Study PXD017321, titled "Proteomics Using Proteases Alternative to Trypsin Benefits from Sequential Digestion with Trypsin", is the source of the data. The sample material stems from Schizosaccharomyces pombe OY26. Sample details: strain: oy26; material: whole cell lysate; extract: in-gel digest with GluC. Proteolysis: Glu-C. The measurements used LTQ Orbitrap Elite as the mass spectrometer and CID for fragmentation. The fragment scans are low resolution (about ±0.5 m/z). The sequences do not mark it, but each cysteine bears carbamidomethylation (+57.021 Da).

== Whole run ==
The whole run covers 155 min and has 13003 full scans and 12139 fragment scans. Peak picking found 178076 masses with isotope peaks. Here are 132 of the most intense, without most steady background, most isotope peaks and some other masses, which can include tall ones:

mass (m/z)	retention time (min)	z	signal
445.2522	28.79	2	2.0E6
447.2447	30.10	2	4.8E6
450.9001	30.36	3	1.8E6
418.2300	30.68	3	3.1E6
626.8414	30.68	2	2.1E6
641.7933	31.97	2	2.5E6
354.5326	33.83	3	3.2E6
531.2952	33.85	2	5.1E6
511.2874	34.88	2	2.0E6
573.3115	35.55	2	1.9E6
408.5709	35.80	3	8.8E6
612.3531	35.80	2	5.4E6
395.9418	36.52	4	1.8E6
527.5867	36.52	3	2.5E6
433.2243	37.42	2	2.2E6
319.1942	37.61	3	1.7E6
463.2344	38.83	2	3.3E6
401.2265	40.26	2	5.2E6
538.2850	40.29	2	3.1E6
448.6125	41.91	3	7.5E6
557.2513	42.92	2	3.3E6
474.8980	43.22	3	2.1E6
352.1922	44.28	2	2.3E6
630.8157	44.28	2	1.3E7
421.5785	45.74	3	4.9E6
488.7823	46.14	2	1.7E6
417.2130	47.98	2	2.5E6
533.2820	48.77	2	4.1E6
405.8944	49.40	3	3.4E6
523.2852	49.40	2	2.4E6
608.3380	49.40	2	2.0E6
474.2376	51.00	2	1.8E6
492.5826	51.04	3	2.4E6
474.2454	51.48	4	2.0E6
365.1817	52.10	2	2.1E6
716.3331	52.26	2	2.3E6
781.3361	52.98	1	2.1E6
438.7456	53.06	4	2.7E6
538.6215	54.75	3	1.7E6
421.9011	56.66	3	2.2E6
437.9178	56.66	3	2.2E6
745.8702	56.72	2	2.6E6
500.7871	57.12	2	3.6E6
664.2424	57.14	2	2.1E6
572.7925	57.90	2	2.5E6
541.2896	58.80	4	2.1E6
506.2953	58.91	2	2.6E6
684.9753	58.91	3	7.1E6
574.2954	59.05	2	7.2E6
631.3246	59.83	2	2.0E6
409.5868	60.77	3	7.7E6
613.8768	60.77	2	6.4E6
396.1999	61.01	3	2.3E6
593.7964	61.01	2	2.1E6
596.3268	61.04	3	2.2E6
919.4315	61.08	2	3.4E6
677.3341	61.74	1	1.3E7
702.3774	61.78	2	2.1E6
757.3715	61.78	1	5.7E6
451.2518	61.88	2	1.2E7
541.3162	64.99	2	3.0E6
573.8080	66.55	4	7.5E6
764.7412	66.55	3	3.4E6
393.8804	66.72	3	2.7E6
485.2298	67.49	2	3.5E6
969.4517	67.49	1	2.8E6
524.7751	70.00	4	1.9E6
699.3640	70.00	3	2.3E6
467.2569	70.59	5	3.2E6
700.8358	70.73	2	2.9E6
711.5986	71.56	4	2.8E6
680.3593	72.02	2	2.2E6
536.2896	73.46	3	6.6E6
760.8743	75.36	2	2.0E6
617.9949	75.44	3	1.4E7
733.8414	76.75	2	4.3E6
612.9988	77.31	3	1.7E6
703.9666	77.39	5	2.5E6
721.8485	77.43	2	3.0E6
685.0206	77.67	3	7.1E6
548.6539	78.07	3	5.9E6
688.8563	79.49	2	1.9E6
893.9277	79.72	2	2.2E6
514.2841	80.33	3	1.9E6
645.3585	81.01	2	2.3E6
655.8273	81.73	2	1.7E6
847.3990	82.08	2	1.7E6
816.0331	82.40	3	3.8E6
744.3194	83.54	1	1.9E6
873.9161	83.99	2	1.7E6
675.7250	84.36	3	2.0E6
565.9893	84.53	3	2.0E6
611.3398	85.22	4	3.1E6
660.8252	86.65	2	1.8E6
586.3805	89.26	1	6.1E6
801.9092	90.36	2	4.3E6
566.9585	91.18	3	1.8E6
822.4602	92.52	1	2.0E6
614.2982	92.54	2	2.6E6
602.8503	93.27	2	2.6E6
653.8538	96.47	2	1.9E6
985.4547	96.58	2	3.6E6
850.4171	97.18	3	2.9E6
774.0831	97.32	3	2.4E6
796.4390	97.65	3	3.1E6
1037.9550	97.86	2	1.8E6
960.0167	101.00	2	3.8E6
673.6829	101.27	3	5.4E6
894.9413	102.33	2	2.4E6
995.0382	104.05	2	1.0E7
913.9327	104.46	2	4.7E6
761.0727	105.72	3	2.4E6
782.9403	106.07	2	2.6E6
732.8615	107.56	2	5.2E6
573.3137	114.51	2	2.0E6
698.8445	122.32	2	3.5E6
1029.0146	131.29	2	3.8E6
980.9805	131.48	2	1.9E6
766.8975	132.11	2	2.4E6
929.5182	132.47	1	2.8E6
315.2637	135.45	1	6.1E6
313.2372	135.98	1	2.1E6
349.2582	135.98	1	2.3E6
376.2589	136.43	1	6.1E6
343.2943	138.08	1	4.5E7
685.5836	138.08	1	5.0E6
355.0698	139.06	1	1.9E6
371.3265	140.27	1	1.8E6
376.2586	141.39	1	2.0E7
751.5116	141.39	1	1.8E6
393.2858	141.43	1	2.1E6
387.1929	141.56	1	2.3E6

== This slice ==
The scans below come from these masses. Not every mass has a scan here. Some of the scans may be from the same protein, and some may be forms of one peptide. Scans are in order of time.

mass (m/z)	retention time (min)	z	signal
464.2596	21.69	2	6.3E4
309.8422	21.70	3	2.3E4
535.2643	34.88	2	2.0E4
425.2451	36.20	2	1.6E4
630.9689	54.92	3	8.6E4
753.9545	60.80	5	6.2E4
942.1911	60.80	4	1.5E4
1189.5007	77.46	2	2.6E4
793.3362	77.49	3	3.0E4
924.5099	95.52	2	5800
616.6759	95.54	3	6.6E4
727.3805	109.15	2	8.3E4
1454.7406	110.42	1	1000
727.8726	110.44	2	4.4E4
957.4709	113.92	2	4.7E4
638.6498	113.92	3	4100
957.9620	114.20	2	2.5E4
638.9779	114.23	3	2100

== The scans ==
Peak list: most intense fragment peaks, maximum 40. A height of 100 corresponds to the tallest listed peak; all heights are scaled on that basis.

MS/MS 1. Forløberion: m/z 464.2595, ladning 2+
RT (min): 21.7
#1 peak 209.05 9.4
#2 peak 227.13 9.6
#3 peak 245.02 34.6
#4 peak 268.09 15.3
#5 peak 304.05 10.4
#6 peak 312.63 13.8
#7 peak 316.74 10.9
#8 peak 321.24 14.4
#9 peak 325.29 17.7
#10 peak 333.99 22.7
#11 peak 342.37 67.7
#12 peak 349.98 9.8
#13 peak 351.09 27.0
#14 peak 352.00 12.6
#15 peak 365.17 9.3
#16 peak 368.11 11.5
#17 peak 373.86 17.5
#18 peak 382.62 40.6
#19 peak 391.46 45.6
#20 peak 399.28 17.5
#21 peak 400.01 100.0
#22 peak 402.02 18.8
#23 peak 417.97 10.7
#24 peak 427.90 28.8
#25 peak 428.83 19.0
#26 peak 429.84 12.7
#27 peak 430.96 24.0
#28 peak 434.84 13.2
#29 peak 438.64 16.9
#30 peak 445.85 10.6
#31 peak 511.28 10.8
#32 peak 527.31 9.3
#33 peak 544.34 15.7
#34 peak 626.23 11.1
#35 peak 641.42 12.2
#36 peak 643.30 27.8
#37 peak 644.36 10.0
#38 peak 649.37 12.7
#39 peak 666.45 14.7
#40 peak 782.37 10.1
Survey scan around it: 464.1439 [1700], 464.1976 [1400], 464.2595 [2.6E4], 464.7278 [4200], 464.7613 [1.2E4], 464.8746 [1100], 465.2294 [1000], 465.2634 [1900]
Possible identities:
  KRNQRPE 0.99
Fragment assignments:
#1 peak 209.05 9.4 "?"
#2 peak 227.13 9.6 "y2-H2O"
#3 peak 245.02 34.6 "y2"
#4 peak 268.09 15.3 "b2-NH3"
#5 peak 304.05 10.4 "?"
#6 peak 312.63 13.8 "?"
#7 peak 316.74 10.9 "?"
#8 peak 321.24 14.4 "?"
#9 peak 325.29 17.7 "?"
#10 peak 333.99 22.7 "?"
#11 peak 342.37 67.7 "b5^2"
#12 peak 349.98 9.8 "?"
#13 peak 351.09 27.0 "?"
#14 peak 352.00 12.6 "?"
#15 peak 365.17 9.3 "?"
#16 peak 368.11 11.5 "?"
#17 peak 373.86 17.5 "?"
#18 peak 382.62 40.6 "?"
#19 peak 391.46 45.6 "?"
#20 peak 399.28 17.5 "b3"
#21 peak 400.01 100.0 "y6^2"
#22 peak 402.02 18.8 "?"
#23 peak 417.97 10.7 "?"
#24 peak 427.90 28.8 "?"
#25 peak 428.83 19.0 "?"
#26 peak 429.84 12.7 "?"
#27 peak 430.96 24.0 "?"
#28 peak 434.84 13.2 "?"
#29 peak 438.64 16.9 "?"
#30 peak 445.85 10.6 "?"
#31 peak 511.28 10.8 "y4-H2O"
#32 peak 527.31 9.3 "b4"
#33 peak 544.34 15.7 "?"
#34 peak 626.23 11.1 "y5-NH3"
#35 peak 641.42 12.2 "?"
#36 peak 643.30 27.8 "y5"
#37 peak 644.36 10.0 "y5 13C"
#38 peak 649.37 12.7 "?"
#39 peak 666.45 14.7 "b5-NH3"
#40 peak 782.37 10.1 "y6-NH3"

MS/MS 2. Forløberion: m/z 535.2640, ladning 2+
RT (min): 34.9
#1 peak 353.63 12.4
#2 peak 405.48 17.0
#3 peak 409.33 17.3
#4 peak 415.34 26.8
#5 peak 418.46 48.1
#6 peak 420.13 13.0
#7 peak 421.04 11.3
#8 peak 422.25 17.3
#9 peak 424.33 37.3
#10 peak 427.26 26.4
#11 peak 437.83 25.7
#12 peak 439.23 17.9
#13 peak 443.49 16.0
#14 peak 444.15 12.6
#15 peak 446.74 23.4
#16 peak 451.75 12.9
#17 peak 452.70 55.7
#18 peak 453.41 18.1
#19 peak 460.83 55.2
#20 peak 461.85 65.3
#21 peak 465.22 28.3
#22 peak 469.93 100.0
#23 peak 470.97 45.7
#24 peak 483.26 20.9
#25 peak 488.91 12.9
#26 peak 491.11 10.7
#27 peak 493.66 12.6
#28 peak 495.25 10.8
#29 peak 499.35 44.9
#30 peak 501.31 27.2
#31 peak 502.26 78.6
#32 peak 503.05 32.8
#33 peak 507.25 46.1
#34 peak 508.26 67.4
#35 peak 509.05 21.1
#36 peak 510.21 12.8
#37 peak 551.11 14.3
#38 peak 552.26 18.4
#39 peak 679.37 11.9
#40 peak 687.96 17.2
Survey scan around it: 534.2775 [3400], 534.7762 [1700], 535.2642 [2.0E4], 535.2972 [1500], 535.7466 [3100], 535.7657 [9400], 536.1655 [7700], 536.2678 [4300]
Possible identities: unknown

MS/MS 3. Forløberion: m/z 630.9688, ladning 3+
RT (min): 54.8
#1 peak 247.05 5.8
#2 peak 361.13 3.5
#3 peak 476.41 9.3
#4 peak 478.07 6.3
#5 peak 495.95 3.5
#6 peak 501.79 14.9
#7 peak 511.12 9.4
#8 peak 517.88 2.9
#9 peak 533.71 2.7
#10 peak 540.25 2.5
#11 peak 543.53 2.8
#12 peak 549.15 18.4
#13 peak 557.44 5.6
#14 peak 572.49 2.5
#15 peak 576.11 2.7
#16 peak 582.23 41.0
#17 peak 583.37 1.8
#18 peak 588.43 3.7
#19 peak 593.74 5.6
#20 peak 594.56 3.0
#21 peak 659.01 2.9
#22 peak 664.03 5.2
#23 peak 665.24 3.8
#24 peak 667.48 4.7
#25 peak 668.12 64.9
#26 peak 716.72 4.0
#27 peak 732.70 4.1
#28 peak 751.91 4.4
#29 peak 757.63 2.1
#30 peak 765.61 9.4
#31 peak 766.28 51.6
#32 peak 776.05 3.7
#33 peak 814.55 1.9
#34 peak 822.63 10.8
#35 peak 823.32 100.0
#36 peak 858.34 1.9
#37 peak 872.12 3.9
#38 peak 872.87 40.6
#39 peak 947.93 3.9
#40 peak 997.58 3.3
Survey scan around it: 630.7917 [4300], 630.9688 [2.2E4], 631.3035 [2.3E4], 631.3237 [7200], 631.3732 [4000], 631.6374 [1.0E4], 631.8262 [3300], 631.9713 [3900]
Possible identities: unidentified

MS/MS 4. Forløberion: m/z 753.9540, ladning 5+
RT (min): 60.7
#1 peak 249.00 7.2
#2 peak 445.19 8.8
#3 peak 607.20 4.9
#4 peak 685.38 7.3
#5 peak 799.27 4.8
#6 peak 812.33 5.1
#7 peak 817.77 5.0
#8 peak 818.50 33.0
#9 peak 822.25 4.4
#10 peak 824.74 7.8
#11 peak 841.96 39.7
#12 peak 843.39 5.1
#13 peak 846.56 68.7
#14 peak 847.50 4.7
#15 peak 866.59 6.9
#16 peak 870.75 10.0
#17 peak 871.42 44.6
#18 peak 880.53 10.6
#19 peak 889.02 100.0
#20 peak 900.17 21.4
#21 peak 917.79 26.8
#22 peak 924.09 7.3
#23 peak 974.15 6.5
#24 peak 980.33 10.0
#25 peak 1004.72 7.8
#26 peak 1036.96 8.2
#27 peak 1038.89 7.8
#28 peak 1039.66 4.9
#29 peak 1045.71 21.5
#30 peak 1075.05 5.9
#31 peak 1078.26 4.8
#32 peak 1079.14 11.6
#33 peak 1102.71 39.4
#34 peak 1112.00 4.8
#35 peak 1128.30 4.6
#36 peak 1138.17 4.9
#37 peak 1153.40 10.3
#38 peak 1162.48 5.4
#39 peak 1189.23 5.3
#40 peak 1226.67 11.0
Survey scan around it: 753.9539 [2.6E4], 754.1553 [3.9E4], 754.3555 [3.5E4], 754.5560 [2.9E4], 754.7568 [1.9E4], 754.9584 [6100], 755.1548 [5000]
Possible identities:
  VDAVSKDGPEASSAGATDEDDSERKSSAKDLTTPVTE 0.90
Fragment assignments:
#1 peak 249.00 7.2 "y2"
#2 peak 445.19 8.8 "y4"
#3 peak 607.20 4.9 "?"
#4 peak 685.38 7.3 "?"
#5 peak 799.27 4.8 "y22^3"
#6 peak 812.33 5.1 "?"
#7 peak 817.77 5.0 "?"
#8 peak 818.50 33.0 "y23^3"
#9 peak 822.25 4.4 "?"
#10 peak 824.74 7.8 "?"
#11 peak 841.96 39.7 "y24^3"
#12 peak 843.39 5.1 "?"
#13 peak 846.56 68.7 "?"
#14 peak 847.50 4.7 "?"
#15 peak 866.59 6.9 "?"
#16 peak 870.75 10.0 "y25^3"
#17 peak 871.42 44.6 "?"
#18 peak 880.53 10.6 "?"
#19 peak 889.02 100.0 "?"
#20 peak 900.17 21.4 "y26^3"
#21 peak 917.79 26.8 "y27-H2O^3 or y27-NH3^3"
#22 peak 924.09 7.3 "?"
#23 peak 974.15 6.5 "?"
#24 peak 980.33 10.0 "b10-H2O"
#25 peak 1004.72 7.8 "?"
#26 peak 1036.96 8.2 "?"
#27 peak 1038.89 7.8 "?"
#28 peak 1039.66 4.9 "?"
#29 peak 1045.71 21.5 "y19-H2O^2"
#30 peak 1075.05 5.9 "?"
#31 peak 1078.26 4.8 "?"
#32 peak 1079.14 11.6 "?"
#33 peak 1102.71 39.4 "?"
#34 peak 1112.00 4.8 "y20^2"
#35 peak 1128.30 4.6 "?"
#36 peak 1138.17 4.9 "?"
#37 peak 1153.40 10.3 "y21-H2O^2"
#38 peak 1162.48 5.4 "y21^2"
#39 peak 1189.23 5.3 "y22-H2O^2"
#40 peak 1226.67 11.0 "y23^2"

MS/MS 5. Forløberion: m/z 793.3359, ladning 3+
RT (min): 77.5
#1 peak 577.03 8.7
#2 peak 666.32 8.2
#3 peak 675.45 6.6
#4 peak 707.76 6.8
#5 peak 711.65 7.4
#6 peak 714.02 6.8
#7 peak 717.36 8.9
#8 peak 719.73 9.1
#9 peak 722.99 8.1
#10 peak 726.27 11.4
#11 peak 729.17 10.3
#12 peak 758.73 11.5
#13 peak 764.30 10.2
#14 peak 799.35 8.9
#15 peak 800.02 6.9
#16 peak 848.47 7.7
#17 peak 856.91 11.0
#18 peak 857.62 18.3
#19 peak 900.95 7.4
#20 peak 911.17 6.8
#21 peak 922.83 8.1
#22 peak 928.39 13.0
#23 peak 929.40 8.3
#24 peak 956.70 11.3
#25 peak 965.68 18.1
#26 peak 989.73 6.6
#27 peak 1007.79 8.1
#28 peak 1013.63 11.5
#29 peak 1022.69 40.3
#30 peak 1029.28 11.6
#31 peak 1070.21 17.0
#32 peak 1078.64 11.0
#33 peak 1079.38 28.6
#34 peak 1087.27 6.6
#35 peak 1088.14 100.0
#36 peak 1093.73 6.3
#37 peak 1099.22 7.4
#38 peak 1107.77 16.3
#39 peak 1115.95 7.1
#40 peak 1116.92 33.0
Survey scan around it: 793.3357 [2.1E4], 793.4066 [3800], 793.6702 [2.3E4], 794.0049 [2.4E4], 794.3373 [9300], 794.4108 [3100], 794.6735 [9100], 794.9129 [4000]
Possible identities:
  ASSTGDATSDLSKQTFDSENMGE 0.90
Fragment assignments:
#1 peak 577.03 8.7 "?"
#2 peak 666.32 8.2 "y6"
#3 peak 675.45 6.6 "b14^2"
#4 peak 707.76 6.8 "?"
#5 peak 711.65 7.4 "?"
#6 peak 714.02 6.8 "?"
#7 peak 717.36 8.9 "?"
#8 peak 719.73 9.1 "?"
#9 peak 722.99 8.1 "?"
#10 peak 726.27 11.4 "b15^2"
#11 peak 729.17 10.3 "?"
#12 peak 758.73 11.5 "?"
#13 peak 764.30 10.2 "y7-NH3"
#14 peak 799.35 8.9 "b16^2"
#15 peak 800.02 6.9 "?"
#16 peak 848.47 7.7 "?"
#17 peak 856.91 11.0 "b17^2"
#18 peak 857.62 18.3 "?"
#19 peak 900.95 7.4 "?"
#20 peak 911.17 6.8 "?"
#21 peak 922.83 8.1 "?"
#22 peak 928.39 13.0 "y8"
#23 peak 929.40 8.3 "y8 13C"
#24 peak 956.70 11.3 "?"
#25 peak 965.68 18.1 "?"
#26 peak 989.73 6.6 "?"
#27 peak 1007.79 8.1 "?"
#28 peak 1013.63 11.5 "?"
#29 peak 1022.69 40.3 "?"
#30 peak 1029.28 11.6 "y9"
#31 peak 1070.21 17.0 "?"
#32 peak 1078.64 11.0 "b21-H2O^2"
#33 peak 1079.38 28.6 "?"
#34 peak 1087.27 6.6 "?"
#35 peak 1088.14 100.0 "?"
#36 peak 1093.73 6.3 "b12"
#37 peak 1099.22 7.4 "?"
#38 peak 1107.77 16.3 "?"
#39 peak 1115.95 7.1 "b22^2"
#40 peak 1116.92 33.0 "?"

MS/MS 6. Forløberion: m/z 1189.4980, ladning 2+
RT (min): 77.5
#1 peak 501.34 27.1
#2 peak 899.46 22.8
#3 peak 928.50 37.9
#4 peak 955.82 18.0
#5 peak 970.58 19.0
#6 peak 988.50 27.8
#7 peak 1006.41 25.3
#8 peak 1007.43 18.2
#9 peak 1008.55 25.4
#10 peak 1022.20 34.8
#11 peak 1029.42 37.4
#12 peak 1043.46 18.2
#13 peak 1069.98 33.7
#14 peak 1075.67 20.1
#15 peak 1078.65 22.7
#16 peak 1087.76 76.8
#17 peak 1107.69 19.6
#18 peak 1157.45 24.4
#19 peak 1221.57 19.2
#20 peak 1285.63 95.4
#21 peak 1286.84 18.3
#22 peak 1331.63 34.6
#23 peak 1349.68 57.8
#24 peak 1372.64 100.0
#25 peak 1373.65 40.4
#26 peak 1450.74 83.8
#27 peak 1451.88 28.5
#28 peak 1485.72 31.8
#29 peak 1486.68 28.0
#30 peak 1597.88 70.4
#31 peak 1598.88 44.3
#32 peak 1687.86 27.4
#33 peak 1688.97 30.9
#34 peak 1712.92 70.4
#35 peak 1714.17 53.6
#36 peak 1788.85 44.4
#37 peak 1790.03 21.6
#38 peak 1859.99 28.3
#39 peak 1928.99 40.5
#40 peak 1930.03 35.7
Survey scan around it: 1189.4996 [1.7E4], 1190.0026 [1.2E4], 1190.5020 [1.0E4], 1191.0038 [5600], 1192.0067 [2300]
Possible identities:
  ASSTGDATSDLSKQTFDSENMGE 0.99
Fragment assignments:
#1 peak 501.34 27.1 "b6-H2O"
#2 peak 899.46 22.8 "?"
#3 peak 928.50 37.9 "y8"
#4 peak 955.82 18.0 "?"
#5 peak 970.58 19.0 "?"
#6 peak 988.50 27.8 "b11-H2O"
#7 peak 1006.41 25.3 "b11"
#8 peak 1007.43 18.2 "b11 13C"
#9 peak 1008.55 25.4 "?"
#10 peak 1022.20 34.8 "b20^2"
#11 peak 1029.42 37.4 "y9"
#12 peak 1043.46 18.2 "?"
#13 peak 1069.98 33.7 "?"
#14 peak 1075.67 20.1 "b12-H2O"
#15 peak 1078.65 22.7 "b21-H2O^2"
#16 peak 1087.76 76.8 "b21^2"
#17 peak 1107.69 19.6 "?"
#18 peak 1157.45 24.4 "y10"
#19 peak 1221.57 19.2 "b13"
#20 peak 1285.63 95.4 "y11"
#21 peak 1286.84 18.3 "?"
#22 peak 1331.63 34.6 "b14-H2O"
#23 peak 1349.68 57.8 "b14"
#24 peak 1372.64 100.0 "y12"
#25 peak 1373.65 40.4 "y12 13C"
#26 peak 1450.74 83.8 "b15"
#27 peak 1451.88 28.5 "b15 13C"
#28 peak 1485.72 31.8 "y13"
#29 peak 1486.68 28.0 "y13 13C"
#30 peak 1597.88 70.4 "b16"
#31 peak 1598.88 44.3 "b16 13C"
#32 peak 1687.86 27.4 "y15"
#33 peak 1688.97 30.9 "y15 13C"
#34 peak 1712.92 70.4 "b17"
#35 peak 1714.17 53.6 "?"
#36 peak 1788.85 44.4 "y16"
#37 peak 1790.03 21.6 "y16 13C"
#38 peak 1859.99 28.3 "y17"
#39 peak 1928.99 40.5 "b19"
#40 peak 1930.03 35.7 "b19 13C"

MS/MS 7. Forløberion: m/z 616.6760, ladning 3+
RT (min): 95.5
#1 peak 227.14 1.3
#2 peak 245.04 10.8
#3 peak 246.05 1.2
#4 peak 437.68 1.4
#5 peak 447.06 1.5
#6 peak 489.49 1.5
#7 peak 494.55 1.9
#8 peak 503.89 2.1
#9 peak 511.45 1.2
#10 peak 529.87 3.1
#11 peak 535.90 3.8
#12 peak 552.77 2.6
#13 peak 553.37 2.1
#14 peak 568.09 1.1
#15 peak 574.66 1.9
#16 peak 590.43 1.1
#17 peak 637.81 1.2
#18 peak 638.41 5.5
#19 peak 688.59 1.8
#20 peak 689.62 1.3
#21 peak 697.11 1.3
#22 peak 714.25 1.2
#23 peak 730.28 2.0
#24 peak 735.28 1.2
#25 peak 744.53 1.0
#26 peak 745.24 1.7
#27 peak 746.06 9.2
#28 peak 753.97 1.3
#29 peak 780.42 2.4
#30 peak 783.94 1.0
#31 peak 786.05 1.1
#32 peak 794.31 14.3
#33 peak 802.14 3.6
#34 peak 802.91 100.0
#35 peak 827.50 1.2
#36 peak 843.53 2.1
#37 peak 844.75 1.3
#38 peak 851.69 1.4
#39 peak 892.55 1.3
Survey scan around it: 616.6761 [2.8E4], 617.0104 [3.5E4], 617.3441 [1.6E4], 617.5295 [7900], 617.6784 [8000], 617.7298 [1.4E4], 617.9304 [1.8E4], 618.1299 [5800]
Possible identities:
  LLNRFFTLLRTNNPE 0.99
Fragment assignments:
#1 peak 227.14 1.3 "?"
#2 peak 245.04 10.8 "y2"
#3 peak 246.05 1.2 "?"
#4 peak 437.68 1.4 "?"
#5 peak 447.06 1.5 "?"
#6 peak 489.49 1.5 "?"
#7 peak 494.55 1.9 "?"
#8 peak 503.89 2.1 "?"
#9 peak 511.45 1.2 "?"
#10 peak 529.87 3.1 "?"
#11 peak 535.90 3.8 "?"
#12 peak 552.77 2.6 "?"
#13 peak 553.37 2.1 "?"
#14 peak 568.09 1.1 "?"
#15 peak 574.66 1.9 "?"
#16 peak 590.43 1.1 "?"
#17 peak 637.81 1.2 "?"
#18 peak 638.41 5.5 "?"
#19 peak 688.59 1.8 "?"
#20 peak 689.62 1.3 "?"
#21 peak 697.11 1.3 "?"
#22 peak 714.25 1.2 "?"
#23 peak 730.28 2.0 "y6"
#24 peak 735.28 1.2 "?"
#25 peak 744.53 1.0 "?"
#26 peak 745.24 1.7 "?"
#27 peak 746.06 9.2 "?"
#28 peak 753.97 1.3 "?"
#29 peak 780.42 2.4 "?"
#30 peak 783.94 1.0 "?"
#31 peak 786.05 1.1 "?"
#32 peak 794.31 14.3 "b13-NH3^2"
#33 peak 802.14 3.6 "?"
#34 peak 802.91 100.0 "b13^2"
#35 peak 827.50 1.2 "?"
#36 peak 843.53 2.1 "y7"
#37 peak 844.75 1.3 "?"
#38 peak 851.69 1.4 "?"
#39 peak 892.55 1.3 "?"

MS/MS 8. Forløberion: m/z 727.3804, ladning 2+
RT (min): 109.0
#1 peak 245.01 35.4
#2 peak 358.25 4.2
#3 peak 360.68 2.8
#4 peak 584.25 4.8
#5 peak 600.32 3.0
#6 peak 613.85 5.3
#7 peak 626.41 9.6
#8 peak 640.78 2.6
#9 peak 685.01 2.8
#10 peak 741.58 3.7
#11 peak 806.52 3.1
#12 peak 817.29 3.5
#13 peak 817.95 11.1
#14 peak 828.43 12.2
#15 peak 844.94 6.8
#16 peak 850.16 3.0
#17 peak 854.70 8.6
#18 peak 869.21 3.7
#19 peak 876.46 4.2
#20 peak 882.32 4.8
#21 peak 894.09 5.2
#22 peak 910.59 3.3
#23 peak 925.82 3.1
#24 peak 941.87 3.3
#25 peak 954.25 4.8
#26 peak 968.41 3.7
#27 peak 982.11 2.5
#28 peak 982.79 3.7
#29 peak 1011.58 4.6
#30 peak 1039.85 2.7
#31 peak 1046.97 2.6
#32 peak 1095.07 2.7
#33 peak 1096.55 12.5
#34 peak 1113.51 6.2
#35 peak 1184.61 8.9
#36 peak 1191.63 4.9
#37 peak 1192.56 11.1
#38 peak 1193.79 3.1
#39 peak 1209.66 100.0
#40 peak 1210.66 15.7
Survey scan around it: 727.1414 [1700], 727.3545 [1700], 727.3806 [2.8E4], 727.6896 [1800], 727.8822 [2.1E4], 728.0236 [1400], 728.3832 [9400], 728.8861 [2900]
Possible identities:
  AVVDQIDLNGALPE 0.99
Fragment assignments:
#1 peak 245.01 35.4 "y2"
#2 peak 358.25 4.2 "y3"
#3 peak 360.68 2.8 "?"
#4 peak 584.25 4.8 "?"
#5 peak 600.32 3.0 "y6"
#6 peak 613.85 5.3 "?"
#7 peak 626.41 9.6 "b6"
#8 peak 640.78 2.6 "?"
#9 peak 685.01 2.8 "?"
#10 peak 741.58 3.7 "?"
#11 peak 806.52 3.1 "?"
#12 peak 817.29 3.5 "?"
#13 peak 817.95 11.1 "?"
#14 peak 828.43 12.2 "y8"
#15 peak 844.94 6.8 "?"
#16 peak 850.16 3.0 "?"
#17 peak 854.70 8.6 "?"
#18 peak 869.21 3.7 "?"
#19 peak 876.46 4.2 "?"
#20 peak 882.32 4.8 "?"
#21 peak 894.09 5.2 "?"
#22 peak 910.59 3.3 "?"
#23 peak 925.82 3.1 "?"
#24 peak 941.87 3.3 "?"
#25 peak 954.25 4.8 "?"
#26 peak 968.41 3.7 "b9"
#27 peak 982.11 2.5 "?"
#28 peak 982.79 3.7 "?"
#29 peak 1011.58 4.6 "?"
#30 peak 1039.85 2.7 "?"
#31 peak 1046.97 2.6 "?"
#32 peak 1095.07 2.7 "?"
#33 peak 1096.55 12.5 "b11"
#34 peak 1113.51 6.2 "?"
#35 peak 1184.61 8.9 "y11"
#36 peak 1191.63 4.9 "b12-H2O"
#37 peak 1192.56 11.1 "b12-NH3"
#38 peak 1193.79 3.1 "?"
#39 peak 1209.66 100.0 "b12"
#40 peak 1210.66 15.7 "b12 13C"

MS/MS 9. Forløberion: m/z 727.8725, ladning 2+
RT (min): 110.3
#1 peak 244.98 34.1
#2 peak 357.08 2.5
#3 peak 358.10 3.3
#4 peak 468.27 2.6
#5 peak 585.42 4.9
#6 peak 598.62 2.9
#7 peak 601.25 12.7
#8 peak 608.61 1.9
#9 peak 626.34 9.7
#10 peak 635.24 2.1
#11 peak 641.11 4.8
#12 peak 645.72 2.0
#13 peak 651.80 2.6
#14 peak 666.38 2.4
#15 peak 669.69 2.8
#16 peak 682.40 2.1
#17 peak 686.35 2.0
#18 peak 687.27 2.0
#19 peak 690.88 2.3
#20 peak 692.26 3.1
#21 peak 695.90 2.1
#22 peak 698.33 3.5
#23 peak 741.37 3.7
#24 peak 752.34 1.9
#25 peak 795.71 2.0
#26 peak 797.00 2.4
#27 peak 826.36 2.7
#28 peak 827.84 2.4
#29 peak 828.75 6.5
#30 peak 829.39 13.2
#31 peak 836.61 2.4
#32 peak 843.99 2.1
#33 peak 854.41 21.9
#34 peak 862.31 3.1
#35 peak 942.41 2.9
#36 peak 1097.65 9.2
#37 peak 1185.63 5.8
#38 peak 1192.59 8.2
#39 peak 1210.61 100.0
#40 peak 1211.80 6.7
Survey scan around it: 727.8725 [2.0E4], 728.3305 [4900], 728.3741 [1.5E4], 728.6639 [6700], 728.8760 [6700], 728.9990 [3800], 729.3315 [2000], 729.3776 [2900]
Against scan 8, this peptide measures about 0.98 Da heavier. Shared peaks include scan 8's b6, y2 and y3.
Possible identities:
  AVVDQIDLN(+0.98)GALPE 0.98
Fragment assignments:
#1 peak 244.98 34.1 "y2"
#2 peak 357.08 2.5 "?"
#3 peak 358.10 3.3 "y3"
#4 peak 468.27 2.6 "y5-H2O"
#5 peak 585.42 4.9 "?"
#6 peak 598.62 2.9 "?"
#7 peak 601.25 12.7 "y6"
#8 peak 608.61 1.9 "?"
#9 peak 626.34 9.7 "b6"
#10 peak 635.24 2.1 "?"
#11 peak 641.11 4.8 "?"
#12 peak 645.72 2.0 "?"
#13 peak 651.80 2.6 "?"
#14 peak 666.38 2.4 "?"
#15 peak 669.69 2.8 "?"
#16 peak 682.40 2.1 "?"
#17 peak 686.35 2.0 "?"
#18 peak 687.27 2.0 "?"
#19 peak 690.88 2.3 "?"
#20 peak 692.26 3.1 "?"
#21 peak 695.90 2.1 "?"
#22 peak 698.33 3.5 "?"
#23 peak 741.37 3.7 "b7"
#24 peak 752.34 1.9 "?"
#25 peak 795.71 2.0 "?"
#26 peak 797.00 2.4 "?"
#27 peak 826.36 2.7 "a8"
#28 peak 827.84 2.4 "?"
#29 peak 828.75 6.5 "?"
#30 peak 829.39 13.2 "y8"
#31 peak 836.61 2.4 "?"
#32 peak 843.99 2.1 "?"
#33 peak 854.41 21.9 "b8"
#34 peak 862.31 3.1 "?"
#35 peak 942.41 2.9 "y9"
#36 peak 1097.65 9.2 "b11"
#37 peak 1185.63 5.8 "y11"
#38 peak 1192.59 8.2 "b12-H2O"
#39 peak 1210.61 100.0 "b12"
#40 peak 1211.80 6.7 "b12 13C"

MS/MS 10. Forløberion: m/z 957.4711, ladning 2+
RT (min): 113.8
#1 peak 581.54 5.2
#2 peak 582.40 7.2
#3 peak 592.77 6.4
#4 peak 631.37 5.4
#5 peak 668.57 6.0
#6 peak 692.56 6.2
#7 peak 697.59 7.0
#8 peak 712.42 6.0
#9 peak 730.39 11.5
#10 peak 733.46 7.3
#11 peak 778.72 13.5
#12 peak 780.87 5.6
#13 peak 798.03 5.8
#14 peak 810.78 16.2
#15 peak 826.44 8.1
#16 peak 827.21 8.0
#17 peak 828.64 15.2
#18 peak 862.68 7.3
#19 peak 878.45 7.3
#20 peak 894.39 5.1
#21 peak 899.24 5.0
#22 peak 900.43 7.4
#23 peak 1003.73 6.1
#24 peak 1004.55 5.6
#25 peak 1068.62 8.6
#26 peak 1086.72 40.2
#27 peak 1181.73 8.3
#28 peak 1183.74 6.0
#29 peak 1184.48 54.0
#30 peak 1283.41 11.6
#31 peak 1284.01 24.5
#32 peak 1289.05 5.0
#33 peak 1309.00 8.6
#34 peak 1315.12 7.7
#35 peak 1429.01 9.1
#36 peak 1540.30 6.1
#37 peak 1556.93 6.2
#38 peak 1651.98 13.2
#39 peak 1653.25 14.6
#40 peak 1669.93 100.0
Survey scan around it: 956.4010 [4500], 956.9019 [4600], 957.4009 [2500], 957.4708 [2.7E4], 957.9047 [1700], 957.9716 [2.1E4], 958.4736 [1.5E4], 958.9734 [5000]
Compared with scan 8, the neutral mass is about 460.18 Da heavier. Shared peaks include scan 8's y8 and y11. Moved by the same mass: scan 8's b6 to 1086.72 (b10 here), b9 to 1429.01 (b13 here), b11 to 1556.93 (b15 here), b12 to 1669.93 (b16 here).
Possible identities:
  TETEAVVDQIDLNGALPE 0.90
Fragment assignments:
#1 peak 581.54 5.2 "?"
#2 peak 582.40 7.2 "y6-H2O"
#3 peak 592.77 6.4 "?"
#4 peak 631.37 5.4 "b6"
#5 peak 668.57 6.0 "?"
#6 peak 692.56 6.2 "?"
#7 peak 697.59 7.0 "?"
#8 peak 712.42 6.0 "b7-H2O"
#9 peak 730.39 11.5 "b7"
#10 peak 733.46 7.3 "?"
#11 peak 778.72 13.5 "?"
#12 peak 780.87 5.6 "?"
#13 peak 798.03 5.8 "?"
#14 peak 810.78 16.2 "?"
#15 peak 826.44 8.1 "?"
#16 peak 827.21 8.0 "?"
#17 peak 828.64 15.2 "y8"
#18 peak 862.68 7.3 "?"
#19 peak 878.45 7.3 "?"
#20 peak 894.39 5.1 "?"
#21 peak 899.24 5.0 "?"
#22 peak 900.43 7.4 "?"
#23 peak 1003.73 6.1 "?"
#24 peak 1004.55 5.6 "?"
#25 peak 1068.62 8.6 "b10-H2O"
#26 peak 1086.72 40.2 "b10"
#27 peak 1181.73 8.3 "?"
#28 peak 1183.74 6.0 "b11-H2O"
#29 peak 1184.48 54.0 "y11"
#30 peak 1283.41 11.6 "?"
#31 peak 1284.01 24.5 "y12"
#32 peak 1289.05 5.0 "?"
#33 peak 1309.00 8.6 "?"
#34 peak 1315.12 7.7 "?"
#35 peak 1429.01 9.1 "b13"
#36 peak 1540.30 6.1 "?"
#37 peak 1556.93 6.2 "b15"
#38 peak 1651.98 13.2 "b16-H2O"
#39 peak 1653.25 14.6 "?"
#40 peak 1669.93 100.0 "b16"

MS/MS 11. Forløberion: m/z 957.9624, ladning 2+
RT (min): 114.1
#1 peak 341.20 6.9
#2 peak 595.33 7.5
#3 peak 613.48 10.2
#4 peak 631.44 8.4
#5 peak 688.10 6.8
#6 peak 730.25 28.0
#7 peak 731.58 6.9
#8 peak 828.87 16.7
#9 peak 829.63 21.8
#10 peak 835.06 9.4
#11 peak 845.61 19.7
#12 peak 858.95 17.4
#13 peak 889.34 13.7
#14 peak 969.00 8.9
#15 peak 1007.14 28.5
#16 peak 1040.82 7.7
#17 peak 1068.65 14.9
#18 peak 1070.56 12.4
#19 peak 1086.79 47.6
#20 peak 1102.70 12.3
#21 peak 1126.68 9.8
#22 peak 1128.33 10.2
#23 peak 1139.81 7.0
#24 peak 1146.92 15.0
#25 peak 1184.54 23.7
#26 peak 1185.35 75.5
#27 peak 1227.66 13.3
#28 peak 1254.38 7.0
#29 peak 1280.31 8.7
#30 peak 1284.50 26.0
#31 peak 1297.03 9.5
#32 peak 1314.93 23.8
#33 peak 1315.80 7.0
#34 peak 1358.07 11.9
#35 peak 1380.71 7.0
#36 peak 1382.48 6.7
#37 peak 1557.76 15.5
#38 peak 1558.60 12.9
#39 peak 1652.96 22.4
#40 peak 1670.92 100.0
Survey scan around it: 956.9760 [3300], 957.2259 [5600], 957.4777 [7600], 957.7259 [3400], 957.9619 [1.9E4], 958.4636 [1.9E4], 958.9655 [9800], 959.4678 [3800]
Compared with scan 10, this peptide measures about 0.98 Da heavier. Shared peaks include scan 10's b6, b7, b10 and y12.
Possible identities:
  TETEAVVDQIDLN(+0.98)GALPE 0.85
Fragment assignments:
#1 peak 341.20 6.9 "y3-NH3"
#2 peak 595.33 7.5 "?"
#3 peak 613.48 10.2 "b6-H2O"
#4 peak 631.44 8.4 "b6"
#5 peak 688.10 6.8 "?"
#6 peak 730.25 28.0 "b7"
#7 peak 731.58 6.9 "?"
#8 peak 828.87 16.7 "?"
#9 peak 829.63 21.8 "y8"
#10 peak 835.06 9.4 "?"
#11 peak 845.61 19.7 "b8"
#12 peak 858.95 17.4 "?"
#13 peak 889.34 13.7 "?"
#14 peak 969.00 8.9 "?"
#15 peak 1007.14 28.5 "?"
#16 peak 1040.82 7.7 "?"
#17 peak 1068.65 14.9 "b10-H2O"
#18 peak 1070.56 12.4 "y10"
#19 peak 1086.79 47.6 "b10"
#20 peak 1102.70 12.3 "?"
#21 peak 1126.68 9.8 "?"
#22 peak 1128.33 10.2 "?"
#23 peak 1139.81 7.0 "?"
#24 peak 1146.92 15.0 "?"
#25 peak 1184.54 23.7 "b11-NH3"
#26 peak 1185.35 75.5 "y11"
#27 peak 1227.66 13.3 "?"
#28 peak 1254.38 7.0 "?"
#29 peak 1280.31 8.7 "?"
#30 peak 1284.50 26.0 "y12"
#31 peak 1297.03 9.5 "?"
#32 peak 1314.93 23.8 "b12"
#33 peak 1315.80 7.0 "b12 13C"
#34 peak 1358.07 11.9 "?"
#35 peak 1380.71 7.0 "?"
#36 peak 1382.48 6.7 "?"
#37 peak 1557.76 15.5 "b15"
#38 peak 1558.60 12.9 "b15 13C"
#39 peak 1652.96 22.4 "b16-H2O"
#40 peak 1670.92 100.0 "b16"

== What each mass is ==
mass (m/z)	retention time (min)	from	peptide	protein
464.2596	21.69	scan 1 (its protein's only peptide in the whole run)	KRNQRPE	rpl2401 (or a close relative) (rests on one peptide)
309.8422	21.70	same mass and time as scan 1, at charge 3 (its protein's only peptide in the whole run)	KRNQRPE	rpl2401 (or a close relative) (rests on one peptide)
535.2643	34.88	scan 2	unknown	-
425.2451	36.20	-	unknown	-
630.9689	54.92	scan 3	unknown	-
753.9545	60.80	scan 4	VDAVSKDGPEASSAGATDEDDSERKSSAKDLTTPVTE	tif212
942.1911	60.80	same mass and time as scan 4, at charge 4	VDAVSKDGPEASSAGATDEDDSERKSSAKDLTTPVTE	tif212
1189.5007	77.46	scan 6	ASSTGDATSDLSKQTFDSENMGE	tif212
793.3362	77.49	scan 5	ASSTGDATSDLSKQTFDSENMGE	tif212
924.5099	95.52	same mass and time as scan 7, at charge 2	LLNRFFTLLRTNNPE	tif212
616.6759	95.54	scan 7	LLNRFFTLLRTNNPE	tif212
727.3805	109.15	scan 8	AVVDQIDLNGALPE	tif212
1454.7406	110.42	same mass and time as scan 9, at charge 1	AVVDQIDLN(+0.98)GALPE	tif212
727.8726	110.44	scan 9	AVVDQIDLN(+0.98)GALPE	tif212
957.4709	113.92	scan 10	TETEAVVDQIDLNGALPE	tif212
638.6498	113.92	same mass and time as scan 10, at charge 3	TETEAVVDQIDLNGALPE	tif212
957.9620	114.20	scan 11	TETEAVVDQIDLN(+0.98)GALPE	tif212
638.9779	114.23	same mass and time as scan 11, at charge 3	TETEAVVDQIDLN(+0.98)GALPE	tif212

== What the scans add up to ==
- Scans 4, 5, 6, 7, 8, 9, 10 and 11: 5 peptides of Probable eukaryotic translation initiation factor 2 subunit beta (tif212, P56329). These scans cover residues 2-19, 34-70, 136-158 and 173-187 of its 321 residues.